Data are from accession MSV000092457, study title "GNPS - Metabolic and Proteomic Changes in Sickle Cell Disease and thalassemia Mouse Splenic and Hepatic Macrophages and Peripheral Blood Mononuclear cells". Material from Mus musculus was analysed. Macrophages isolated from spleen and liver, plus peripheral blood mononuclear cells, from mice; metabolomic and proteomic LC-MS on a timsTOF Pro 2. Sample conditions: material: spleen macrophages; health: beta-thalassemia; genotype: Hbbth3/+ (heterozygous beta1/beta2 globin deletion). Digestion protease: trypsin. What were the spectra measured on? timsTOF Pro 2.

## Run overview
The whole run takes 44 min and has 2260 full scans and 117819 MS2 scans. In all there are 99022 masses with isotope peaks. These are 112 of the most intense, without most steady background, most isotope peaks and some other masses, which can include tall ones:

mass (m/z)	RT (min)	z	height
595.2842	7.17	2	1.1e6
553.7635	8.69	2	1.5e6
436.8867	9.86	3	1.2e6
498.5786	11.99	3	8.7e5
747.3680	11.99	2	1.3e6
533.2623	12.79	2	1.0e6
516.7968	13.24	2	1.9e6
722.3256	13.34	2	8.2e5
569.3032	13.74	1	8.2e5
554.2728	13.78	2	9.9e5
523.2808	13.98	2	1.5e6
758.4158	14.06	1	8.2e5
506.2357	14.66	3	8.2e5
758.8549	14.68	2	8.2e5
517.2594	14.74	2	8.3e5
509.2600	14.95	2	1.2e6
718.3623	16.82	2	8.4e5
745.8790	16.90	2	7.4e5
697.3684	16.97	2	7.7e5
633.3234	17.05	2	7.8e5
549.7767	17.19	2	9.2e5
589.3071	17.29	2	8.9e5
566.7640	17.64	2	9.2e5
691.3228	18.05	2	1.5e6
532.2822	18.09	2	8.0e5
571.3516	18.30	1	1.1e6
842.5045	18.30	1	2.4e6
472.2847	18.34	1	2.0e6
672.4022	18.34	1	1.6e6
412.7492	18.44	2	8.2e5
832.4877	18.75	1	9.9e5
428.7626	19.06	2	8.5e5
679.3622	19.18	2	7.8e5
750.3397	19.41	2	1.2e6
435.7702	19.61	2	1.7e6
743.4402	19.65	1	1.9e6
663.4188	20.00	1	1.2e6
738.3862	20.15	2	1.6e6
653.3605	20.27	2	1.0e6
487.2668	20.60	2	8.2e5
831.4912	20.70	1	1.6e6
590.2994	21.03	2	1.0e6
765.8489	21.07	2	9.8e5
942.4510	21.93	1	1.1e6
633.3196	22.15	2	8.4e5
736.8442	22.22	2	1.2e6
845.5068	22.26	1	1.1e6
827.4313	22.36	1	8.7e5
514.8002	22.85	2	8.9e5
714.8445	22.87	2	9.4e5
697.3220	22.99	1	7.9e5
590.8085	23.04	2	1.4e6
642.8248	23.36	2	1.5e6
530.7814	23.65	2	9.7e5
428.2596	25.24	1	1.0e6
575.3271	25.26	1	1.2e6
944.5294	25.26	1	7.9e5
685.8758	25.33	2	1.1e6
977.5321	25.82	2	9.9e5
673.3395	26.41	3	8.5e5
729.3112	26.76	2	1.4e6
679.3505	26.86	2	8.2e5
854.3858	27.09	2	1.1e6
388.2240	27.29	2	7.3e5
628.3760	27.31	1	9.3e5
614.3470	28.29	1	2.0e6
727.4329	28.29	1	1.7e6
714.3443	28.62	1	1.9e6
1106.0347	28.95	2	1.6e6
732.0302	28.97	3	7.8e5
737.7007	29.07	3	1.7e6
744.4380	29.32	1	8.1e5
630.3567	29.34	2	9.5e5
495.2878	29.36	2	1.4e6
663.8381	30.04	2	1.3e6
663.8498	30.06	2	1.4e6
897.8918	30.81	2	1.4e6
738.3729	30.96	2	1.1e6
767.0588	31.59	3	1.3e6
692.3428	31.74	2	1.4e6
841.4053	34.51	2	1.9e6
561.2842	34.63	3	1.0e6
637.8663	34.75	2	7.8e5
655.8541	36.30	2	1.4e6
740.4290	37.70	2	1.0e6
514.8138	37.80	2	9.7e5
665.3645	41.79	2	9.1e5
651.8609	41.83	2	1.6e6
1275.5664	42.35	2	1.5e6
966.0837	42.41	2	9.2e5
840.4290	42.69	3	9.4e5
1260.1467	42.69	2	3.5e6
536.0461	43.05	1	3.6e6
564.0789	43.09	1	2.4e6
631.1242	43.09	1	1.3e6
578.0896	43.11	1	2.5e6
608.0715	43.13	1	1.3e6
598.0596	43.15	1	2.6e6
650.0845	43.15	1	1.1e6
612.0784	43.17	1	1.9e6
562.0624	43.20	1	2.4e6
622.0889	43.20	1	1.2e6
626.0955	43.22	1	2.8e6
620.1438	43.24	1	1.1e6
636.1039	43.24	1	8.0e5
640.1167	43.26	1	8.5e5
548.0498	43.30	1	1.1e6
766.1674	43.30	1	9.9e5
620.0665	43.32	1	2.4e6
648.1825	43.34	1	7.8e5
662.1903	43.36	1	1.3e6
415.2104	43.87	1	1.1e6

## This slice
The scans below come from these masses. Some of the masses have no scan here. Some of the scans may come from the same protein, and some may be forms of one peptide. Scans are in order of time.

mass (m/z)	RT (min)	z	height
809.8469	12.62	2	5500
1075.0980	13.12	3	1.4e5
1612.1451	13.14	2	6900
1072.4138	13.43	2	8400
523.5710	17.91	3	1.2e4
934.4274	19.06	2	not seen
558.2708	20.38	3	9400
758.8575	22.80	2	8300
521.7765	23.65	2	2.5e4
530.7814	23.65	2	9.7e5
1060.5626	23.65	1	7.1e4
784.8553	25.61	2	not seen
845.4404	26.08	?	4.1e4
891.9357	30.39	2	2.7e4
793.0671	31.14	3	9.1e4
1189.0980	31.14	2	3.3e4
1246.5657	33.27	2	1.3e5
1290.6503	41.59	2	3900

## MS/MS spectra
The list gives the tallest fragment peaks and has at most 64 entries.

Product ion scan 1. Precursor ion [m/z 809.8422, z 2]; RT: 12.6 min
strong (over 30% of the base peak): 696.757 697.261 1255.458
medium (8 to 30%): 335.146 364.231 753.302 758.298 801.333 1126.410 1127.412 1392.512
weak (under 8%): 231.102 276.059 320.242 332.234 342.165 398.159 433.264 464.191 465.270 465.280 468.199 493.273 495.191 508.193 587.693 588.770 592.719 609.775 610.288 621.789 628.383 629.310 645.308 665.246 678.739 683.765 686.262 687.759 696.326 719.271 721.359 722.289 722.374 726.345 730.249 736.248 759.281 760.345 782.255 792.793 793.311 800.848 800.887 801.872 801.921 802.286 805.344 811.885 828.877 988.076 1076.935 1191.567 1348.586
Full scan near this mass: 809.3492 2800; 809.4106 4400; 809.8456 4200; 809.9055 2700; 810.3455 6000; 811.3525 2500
Possible sequences: {"IIHED[Dehydrated]GYSEEEC[Carbamidomethyl]R": "60%", "IIHEDGYS[Dehydrated]EEEC[Carbamidomethyl]R": "15%", "IIHEDGYSEE[Dehydrated]EC[Carbamidomethyl]R": "5%", "IIHEDGYSE[Dehydrated]EEC[Carbamidomethyl]R": "5%"}
These differ only in where the modification sits.
Fragment assignments (first sequence):
  697.261 y11^2 isotope
  696.757 y11^2
  1255.458 y10
  753.302 y12^2
  1127.412 y9 isotope
  1126.410 y9
  801.333 p-NH3^2
  364.231 b3
  1392.512 y11
  335.146 y2
  687.759 y11-H2O^2
  493.273 b4
  800.848 p-H2O^2
  722.289 y5
  465.280 a4
  629.310 b6-H2O
  464.191 y3

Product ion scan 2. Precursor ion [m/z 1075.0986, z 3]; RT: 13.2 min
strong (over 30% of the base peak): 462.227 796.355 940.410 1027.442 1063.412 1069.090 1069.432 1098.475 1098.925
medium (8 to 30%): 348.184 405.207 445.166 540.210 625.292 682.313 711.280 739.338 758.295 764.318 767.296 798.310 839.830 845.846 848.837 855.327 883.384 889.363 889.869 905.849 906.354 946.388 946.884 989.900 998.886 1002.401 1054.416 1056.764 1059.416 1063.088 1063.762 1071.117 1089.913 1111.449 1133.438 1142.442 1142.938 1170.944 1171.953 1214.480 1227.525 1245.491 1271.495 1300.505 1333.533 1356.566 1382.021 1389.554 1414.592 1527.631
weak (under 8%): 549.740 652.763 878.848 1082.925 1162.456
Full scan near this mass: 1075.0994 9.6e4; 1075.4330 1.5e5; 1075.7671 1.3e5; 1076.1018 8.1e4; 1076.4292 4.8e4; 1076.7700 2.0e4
Possible sequences: {"GGSGGSHGGGSGFGGESGGSYGGGEEASGSGGGYGGGSGK": "99%"}
Fragment assignments:
  1069.432 p-NH3^3
  1027.442 y13
  1063.412 b26^2
  1098.925 b27^2
  940.410 y12
  796.355 y10
  462.227 y6
  1069.090 p-H2O^3
  1098.475 y14
  845.846 y20^2
  848.837 b21^2
  1245.491 b16
  1527.631 y19
  906.354 b23^2 isotope
  1142.938 b28^2 isotope
  1002.401 b13
  989.900 y24^2
  348.184 y4
  764.318 y19^2
  1227.525 y15
  739.338 y9
  711.280 b10
  889.869 y21^2 isotope
  883.384 y11
  682.313 y8
  1059.416 b14
  839.830 b21-H2O^2
  1133.438 b28-H2O^2
  1214.480 b30^2
  905.849 b23^2
  998.886 b25^2
  1142.442 b28^2
  1111.449 y27^2
  1089.913 b27-H2O^2
  540.210 b7
  1389.554 b18
  1333.533 y33-H2O^2
  625.292 y7
  889.363 y21^2
  1170.944 b29^2
  405.207 y5
  758.295 b20-H2O^2
  767.296 b20^2
  946.388 y23^2
  855.327 b12
  1054.416 y25^2
  1271.495 b32^2
  1356.566 y16
  798.310 b11
  1082.925 y26^2
  549.740 y14^2

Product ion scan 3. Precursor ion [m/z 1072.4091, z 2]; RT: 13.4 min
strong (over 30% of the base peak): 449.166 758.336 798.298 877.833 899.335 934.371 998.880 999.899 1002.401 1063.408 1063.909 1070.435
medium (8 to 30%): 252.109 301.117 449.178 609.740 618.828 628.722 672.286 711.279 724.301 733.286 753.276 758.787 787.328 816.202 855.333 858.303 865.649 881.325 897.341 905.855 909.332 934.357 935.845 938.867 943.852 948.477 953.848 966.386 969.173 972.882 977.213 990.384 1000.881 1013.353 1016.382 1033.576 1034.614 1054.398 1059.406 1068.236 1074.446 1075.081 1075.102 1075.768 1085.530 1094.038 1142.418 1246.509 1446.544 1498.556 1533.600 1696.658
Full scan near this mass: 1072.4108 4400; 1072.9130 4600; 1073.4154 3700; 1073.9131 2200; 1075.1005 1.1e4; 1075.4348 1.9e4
Relative to scan 2, the neutral mass is about 1079.47 Da lighter. Shared peaks include that scan's b10, b11, b12, b13, b14, b23^2 and b25^2.
Possible sequences: {"GGSGGSHGGGSGFGGESGGSYGGGEE": "90%"}
Fragment assignments:
  998.880 b25^2
  1063.909 p-NH3^2
  899.335 y10
  1002.401 b13
  1063.408 p-H2O^2
  934.371 b24^2
  798.298 b11
  1059.406 b14
  252.109 int HGG
  711.279 b10
  1696.658 b21
  1446.544 b19
  881.325 y10-H2O
  934.357 y22-H2O^2
  1533.600 b20
  1142.418 y13
  855.333 b12
  905.855 b23^2

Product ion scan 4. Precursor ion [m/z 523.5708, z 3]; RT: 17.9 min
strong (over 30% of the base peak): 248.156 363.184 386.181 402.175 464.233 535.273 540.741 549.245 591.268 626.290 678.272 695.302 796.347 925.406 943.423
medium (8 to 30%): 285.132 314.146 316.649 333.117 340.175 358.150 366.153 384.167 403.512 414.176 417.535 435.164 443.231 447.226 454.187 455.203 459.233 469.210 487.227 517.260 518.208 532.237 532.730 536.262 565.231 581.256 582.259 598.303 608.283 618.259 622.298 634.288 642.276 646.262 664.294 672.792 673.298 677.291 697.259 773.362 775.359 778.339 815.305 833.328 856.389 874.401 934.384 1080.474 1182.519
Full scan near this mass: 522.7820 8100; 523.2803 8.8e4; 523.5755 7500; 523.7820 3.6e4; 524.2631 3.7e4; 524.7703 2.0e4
Possible sequences: {"[Glu->pyro-Glu]-EIYTHFTC[Carbamidomethyl]ATDTK": "70%"}
Fragment assignments:
  695.302 y6
  943.423 y8
  464.233 y4
  626.290 b5
  540.741 y9^2
  248.156 y2
  678.272 y6-NH3
  402.175 int YTH
  386.181 int THF
  925.406 y8-H2O
  535.273 y5
  591.268 y10^2
  796.347 y7
  363.184 y3
  549.245 int YTHF
  532.237 y9-NH3^2
  673.298 y11^2 isotope
  285.132 int HF
  677.291 y6-H2O
  874.401 b7
  487.227 int THFT
  778.339 y7-H2O
  582.259 y10-H2O^2
  608.283 b5-H2O
  664.294 y11-NH3^2
  672.792 y11^2
  384.167 int YTH-H2O
  773.362 b6
  1080.474 y9
  517.260 y5-H2O
  856.389 b7-H2O

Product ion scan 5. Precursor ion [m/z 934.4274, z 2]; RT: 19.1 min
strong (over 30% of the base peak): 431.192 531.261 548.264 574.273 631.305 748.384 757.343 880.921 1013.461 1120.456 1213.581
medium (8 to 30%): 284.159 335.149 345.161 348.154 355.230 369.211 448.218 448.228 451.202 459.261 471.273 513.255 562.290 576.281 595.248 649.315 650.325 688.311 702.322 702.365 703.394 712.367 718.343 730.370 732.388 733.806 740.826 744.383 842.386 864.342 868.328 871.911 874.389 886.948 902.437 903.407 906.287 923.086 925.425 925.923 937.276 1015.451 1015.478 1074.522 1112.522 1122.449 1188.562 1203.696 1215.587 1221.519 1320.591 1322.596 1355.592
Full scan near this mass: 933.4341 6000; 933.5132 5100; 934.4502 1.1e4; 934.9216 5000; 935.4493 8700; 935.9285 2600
Possible sequences: unknown

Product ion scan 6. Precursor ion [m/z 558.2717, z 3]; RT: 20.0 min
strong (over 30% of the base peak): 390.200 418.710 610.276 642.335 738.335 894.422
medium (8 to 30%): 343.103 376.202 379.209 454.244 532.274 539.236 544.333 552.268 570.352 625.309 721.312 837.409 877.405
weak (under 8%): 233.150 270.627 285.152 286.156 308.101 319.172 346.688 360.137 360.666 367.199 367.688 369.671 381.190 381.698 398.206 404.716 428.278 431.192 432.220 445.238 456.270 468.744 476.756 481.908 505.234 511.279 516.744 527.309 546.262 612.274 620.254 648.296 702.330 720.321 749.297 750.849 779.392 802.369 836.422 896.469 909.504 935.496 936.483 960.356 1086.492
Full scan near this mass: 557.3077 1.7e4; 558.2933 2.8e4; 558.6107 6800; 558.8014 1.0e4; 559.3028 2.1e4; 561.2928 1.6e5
Possible sequences: {"RLWADHGVQAC[Carbamidomethyl]FGR": "99%"}
Fragment assignments:
  642.335 b5
  738.335 y6
  418.710 b7^2
  894.422 y8
  610.276 y5
  390.200 b6^2
  837.409 y7
  532.274 b9^2
  721.312 y6-NH3
  539.236 y4
  877.405 y8-NH3
  625.309 b5-NH3
  552.268 p-H2O^3
  379.209 y3
  779.392 b6
  935.496 b8
  456.270 b3
  836.422 b7
  527.309 b4
  428.278 a3
  369.671 y6^2
  381.190 b6-H2O^2

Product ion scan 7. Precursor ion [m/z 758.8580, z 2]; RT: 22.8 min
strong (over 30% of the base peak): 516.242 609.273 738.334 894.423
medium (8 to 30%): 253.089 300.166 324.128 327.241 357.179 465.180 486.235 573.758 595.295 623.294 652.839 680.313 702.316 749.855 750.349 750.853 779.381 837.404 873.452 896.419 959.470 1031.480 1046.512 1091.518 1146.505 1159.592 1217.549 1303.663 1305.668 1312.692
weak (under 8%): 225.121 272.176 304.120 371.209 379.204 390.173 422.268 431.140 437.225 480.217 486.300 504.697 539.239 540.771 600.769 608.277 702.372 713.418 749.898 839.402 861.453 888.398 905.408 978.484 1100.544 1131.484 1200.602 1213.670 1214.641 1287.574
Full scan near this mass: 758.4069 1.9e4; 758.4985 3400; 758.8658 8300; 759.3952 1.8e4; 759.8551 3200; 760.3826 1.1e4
Against scan 6, this peptide measures about 156.09 Da lighter. The peaks in common include scan 6's y3, y4, y6, y7 and y8. Moved by the same mass: scan 6's b4 to 371.209 (b3 here), b5 to 486.235 (b4 here), b6 to 623.294 (b5 here).
Possible sequences: {"LWADHGVQAC[Carbamidomethyl]FGR": "99%"}
Fragment assignments:
  894.423 y8
  609.273 y11^2
  516.242 y9^2
  738.334 y6
  702.316 y12^2
  1031.480 y9
  1146.505 y10
  623.294 b5
  1217.549 y11
  595.295 a5
  680.313 b6
  837.404 y7
  573.758 y10^2
  779.381 b7
  750.853 p-NH3^2 isotope
  300.166 b2
  486.235 b4
  750.349 p-NH3^2
  749.855 p-H2O^2
  324.128 int ADH
  978.484 b9
  539.239 y4
  272.176 a2
  371.209 b3
  379.204 y3
  600.769 y11-NH3^2

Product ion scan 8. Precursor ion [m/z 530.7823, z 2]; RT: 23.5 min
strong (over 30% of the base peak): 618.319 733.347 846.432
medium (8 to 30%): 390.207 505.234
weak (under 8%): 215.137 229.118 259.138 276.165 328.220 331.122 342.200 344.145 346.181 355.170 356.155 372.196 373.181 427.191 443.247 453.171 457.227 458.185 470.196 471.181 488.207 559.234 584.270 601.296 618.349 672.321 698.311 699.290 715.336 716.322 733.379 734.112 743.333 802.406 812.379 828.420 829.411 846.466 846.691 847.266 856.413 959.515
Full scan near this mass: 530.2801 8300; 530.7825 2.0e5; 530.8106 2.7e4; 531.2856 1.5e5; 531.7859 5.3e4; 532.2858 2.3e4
Possible sequences: {"TLLDIDNTR": "99%"}
Fragment assignments:
  846.432 y7
  733.347 y6
  618.319 y5
  390.207 y3
  505.234 y4
  373.181 y3-NH3
  716.322 y6-NH3
  959.515 y8
  488.207 y4-NH3
  829.411 y7-NH3
  259.138 y2-NH3
  344.145 int DID
  215.137 b2
  601.296 y5-NH3
  276.165 y2
  342.200 int LLD
  828.420 y7-H2O
  229.118 int LD
  715.336 y6-H2O
  443.247 b4
  457.227 int LDID
  331.122 int DNT
  458.185 int DIDN
  328.220 b3
  372.196 y3-H2O

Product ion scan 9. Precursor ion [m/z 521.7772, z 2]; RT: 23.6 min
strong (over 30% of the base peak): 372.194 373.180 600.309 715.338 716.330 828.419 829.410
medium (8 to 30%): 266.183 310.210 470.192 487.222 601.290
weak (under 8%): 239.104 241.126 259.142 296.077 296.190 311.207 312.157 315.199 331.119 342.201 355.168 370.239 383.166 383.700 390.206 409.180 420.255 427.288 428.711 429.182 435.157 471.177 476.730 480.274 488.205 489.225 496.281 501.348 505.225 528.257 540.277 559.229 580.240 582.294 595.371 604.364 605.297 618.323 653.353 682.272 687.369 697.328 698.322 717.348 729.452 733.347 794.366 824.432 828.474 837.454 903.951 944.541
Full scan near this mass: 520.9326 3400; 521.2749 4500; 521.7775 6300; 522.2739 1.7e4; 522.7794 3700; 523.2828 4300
Possible sequences: no confident match

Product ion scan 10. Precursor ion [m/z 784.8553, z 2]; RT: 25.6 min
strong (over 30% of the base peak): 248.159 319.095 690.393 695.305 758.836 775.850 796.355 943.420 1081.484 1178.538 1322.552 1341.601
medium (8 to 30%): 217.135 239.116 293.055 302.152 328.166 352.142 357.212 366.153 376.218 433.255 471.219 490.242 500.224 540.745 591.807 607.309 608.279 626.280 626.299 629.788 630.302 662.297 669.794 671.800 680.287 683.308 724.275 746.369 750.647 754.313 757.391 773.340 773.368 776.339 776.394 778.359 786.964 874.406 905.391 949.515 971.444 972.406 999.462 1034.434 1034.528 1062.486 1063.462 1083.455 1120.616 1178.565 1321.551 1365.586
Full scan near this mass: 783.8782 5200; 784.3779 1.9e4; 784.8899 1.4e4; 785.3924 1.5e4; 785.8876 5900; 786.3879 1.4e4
Possible sequences: {"[Glu->pyro-Glu]-EIYTHFTC[Carbamidomethyl]ATDTK": "60%"}
Fragment assignments:
  943.420 y8
  796.355 y7
  248.159 y2
  695.305 y6
  775.850 p-H2O^2
  776.339 p-NH3^2
  874.406 b7
  608.279 b5-H2O
  626.299 b5
  1321.551 b11
  773.368 b6
  1034.434 b8
  1063.462 y9-NH3
  540.745 y9^2
  471.219 b4-H2O
  1062.486 y9-H2O

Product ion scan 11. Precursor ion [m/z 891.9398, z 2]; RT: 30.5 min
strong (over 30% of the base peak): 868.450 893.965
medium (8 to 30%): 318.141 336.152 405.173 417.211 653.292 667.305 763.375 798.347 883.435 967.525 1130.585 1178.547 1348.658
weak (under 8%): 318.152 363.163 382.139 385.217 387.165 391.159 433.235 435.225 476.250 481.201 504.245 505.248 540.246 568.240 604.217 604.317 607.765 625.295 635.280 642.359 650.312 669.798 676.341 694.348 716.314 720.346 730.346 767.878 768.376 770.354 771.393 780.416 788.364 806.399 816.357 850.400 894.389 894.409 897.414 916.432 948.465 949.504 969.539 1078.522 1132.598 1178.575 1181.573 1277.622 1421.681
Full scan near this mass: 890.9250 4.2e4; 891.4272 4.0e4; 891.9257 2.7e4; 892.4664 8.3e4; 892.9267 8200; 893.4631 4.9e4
Possible sequences: {"TFSVW[Dioxidation]YVPEVTGTHK": "90%"}
Fragment assignments:
  868.450 y8
  967.525 y9
  336.152 b3
  1130.585 y10
  1348.658 y11
  798.347 b6-H2O
  653.292 b5
  883.435 p-NH3^2
  417.211 b4-H2O
  318.141 b3-H2O
  771.393 y7
  897.414 b7-H2O
  568.240 int SVW[Dioxidation]Y
  385.217 y3
  625.295 a5
  788.364 a6
  768.376 y13^2 isotope
  816.357 b6
  635.280 b5-H2O
  949.504 y9-H2O
  767.878 y13^2
  642.359 y6
  382.139 int W[Dioxidation]Y
  435.225 b4

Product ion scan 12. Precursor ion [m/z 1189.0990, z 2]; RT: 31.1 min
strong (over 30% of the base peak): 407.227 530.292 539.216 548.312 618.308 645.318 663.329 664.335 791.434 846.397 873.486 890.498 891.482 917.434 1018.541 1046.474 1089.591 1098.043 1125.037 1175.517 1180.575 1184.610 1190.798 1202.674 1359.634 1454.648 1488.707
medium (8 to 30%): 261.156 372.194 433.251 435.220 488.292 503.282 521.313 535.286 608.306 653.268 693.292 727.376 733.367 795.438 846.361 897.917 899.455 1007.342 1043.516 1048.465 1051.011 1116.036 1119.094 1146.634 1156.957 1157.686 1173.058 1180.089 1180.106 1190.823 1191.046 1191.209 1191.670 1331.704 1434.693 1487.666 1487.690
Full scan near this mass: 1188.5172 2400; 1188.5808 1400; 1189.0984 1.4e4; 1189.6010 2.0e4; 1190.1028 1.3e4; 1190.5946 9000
Possible sequences: {"LASYLDKVQALEEANNDLENK": "99%"}
Fragment assignments:
  1180.575 p-NH3^2
  1046.474 y9
  1175.517 y10
  1202.674 b11
  890.498 b8
  917.434 y8
  846.397 y7
  1089.591 b10
  618.308 y5
  645.318 b6-H2O
  791.434 b7
  1018.541 b9
  873.486 b8-NH3
  1359.634 y12
  407.227 a4
  530.292 b5-H2O
  548.312 b5
  663.329 b6
  503.282 y4
  261.156 y2
  1116.036 b20^2
  1180.089 p-H2O^2
  1331.704 b12
  1487.690 y13
  372.194 y3-H2O
  435.220 b4

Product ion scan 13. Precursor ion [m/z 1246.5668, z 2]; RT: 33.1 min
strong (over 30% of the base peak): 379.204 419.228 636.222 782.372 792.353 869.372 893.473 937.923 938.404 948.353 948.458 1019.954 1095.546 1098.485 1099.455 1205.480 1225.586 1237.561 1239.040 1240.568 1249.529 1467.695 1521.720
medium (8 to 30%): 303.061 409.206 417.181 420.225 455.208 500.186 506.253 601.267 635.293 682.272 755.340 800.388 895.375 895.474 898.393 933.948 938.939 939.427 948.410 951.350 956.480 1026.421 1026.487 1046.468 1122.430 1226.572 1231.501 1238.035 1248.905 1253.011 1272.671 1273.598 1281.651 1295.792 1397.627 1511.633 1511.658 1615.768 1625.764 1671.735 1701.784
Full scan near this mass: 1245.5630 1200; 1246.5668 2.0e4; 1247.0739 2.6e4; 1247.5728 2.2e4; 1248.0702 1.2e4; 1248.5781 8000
Possible sequences: none found

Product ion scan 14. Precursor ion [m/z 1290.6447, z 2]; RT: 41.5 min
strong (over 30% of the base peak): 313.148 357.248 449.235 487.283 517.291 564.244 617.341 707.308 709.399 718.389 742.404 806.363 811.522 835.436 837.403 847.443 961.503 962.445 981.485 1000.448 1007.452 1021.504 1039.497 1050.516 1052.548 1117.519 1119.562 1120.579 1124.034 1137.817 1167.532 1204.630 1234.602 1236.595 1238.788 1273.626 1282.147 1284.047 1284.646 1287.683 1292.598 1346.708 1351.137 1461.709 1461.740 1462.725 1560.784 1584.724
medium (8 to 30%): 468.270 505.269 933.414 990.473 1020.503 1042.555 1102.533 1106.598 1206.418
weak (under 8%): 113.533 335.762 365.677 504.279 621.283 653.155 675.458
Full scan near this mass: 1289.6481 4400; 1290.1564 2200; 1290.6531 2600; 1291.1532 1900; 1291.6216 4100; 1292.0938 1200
Possible sequences: {"ASLLTQQDYVNLVQC[Carbamidomethyl]ETLEDLK": "90%"}
Fragment assignments:
  1117.519 y9-H2O
  847.443 y7
  1039.497 y17-NH3^2
  742.404 b7
  617.341 y5
  1119.562 b10
  1007.452 y8
  1346.708 b12
  1234.602 y10
  718.389 y6
  1560.784 y13
  1461.740 y12
  1282.147 p-NH3^2
  1020.503 b9
  1102.533 b10-NH3

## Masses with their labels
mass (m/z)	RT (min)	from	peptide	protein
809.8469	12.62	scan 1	IIHED[Dehydrated]GYSEEEC[Carbamidomethyl]R (site uncertain)	Gnai2
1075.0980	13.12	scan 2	GGSGGSHGGGSGFGGESGGSYGGGEEASGSGGGYGGGSGK	KRT9 of Homo sapiens (or a close relative), a contaminant
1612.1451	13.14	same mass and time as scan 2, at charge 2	GGSGGSHGGGSGFGGESGGSYGGGEEASGSGGGYGGGSGK	KRT9 of Homo sapiens (or a close relative), a contaminant
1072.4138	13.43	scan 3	GGSGGSHGGGSGFGGESGGSYGGGEE	KRT9 of Homo sapiens (or a close relative), a contaminant
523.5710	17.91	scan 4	[Glu->pyro-Glu]-EIYTHFTC[Carbamidomethyl]ATDTK (uncertain)	Gnai2 (or a close relative), if the peptide is right
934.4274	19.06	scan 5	unknown	-
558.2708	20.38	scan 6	RLWADHGVQAC[Carbamidomethyl]FGR	Gnai2
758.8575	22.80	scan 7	LWADHGVQAC[Carbamidomethyl]FGR	Gnai2
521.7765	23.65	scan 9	unknown	-
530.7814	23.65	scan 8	TLLDIDNTR	KRT9 of Homo sapiens (or a close relative), a contaminant
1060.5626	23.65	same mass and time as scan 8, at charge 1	TLLDIDNTR	KRT9 of Homo sapiens (or a close relative), a contaminant
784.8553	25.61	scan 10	[Glu->pyro-Glu]-EIYTHFTC[Carbamidomethyl]ATDTK (uncertain)	Gnai2 (or a close relative), if the peptide is right
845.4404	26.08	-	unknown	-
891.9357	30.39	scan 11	TFSVW[Dioxidation]YVPEVTGTHK	Flna
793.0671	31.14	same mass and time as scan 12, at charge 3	LASYLDKVQALEEANNDLENK	KRT9 of Homo sapiens (or a close relative), a contaminant
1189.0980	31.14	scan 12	LASYLDKVQALEEANNDLENK	KRT9 of Homo sapiens (or a close relative), a contaminant
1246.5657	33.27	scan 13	unknown	-
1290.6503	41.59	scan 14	ASLLTQQDYVNLVQC[Carbamidomethyl]ETLEDLK	Atp6v0d2

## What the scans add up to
- Scans 1, 6 and 7: 3 peptides of Guanine nucleotide-binding protein G(i) subunit alpha-2 (Gnai2, P08752). These scans cover residues 55-67 and 130-143 of its 355 residues. Scans 4 and 10 may belong here too.
- Scans 2, 3, 8 and 12: 4 peptides of Keratin, type I cytoskeletal 9 (KRT9, P35527, Homo sapiens), a common contaminant. These scans cover residues 164-184, 225-233 and 580-619 of its 623 residues.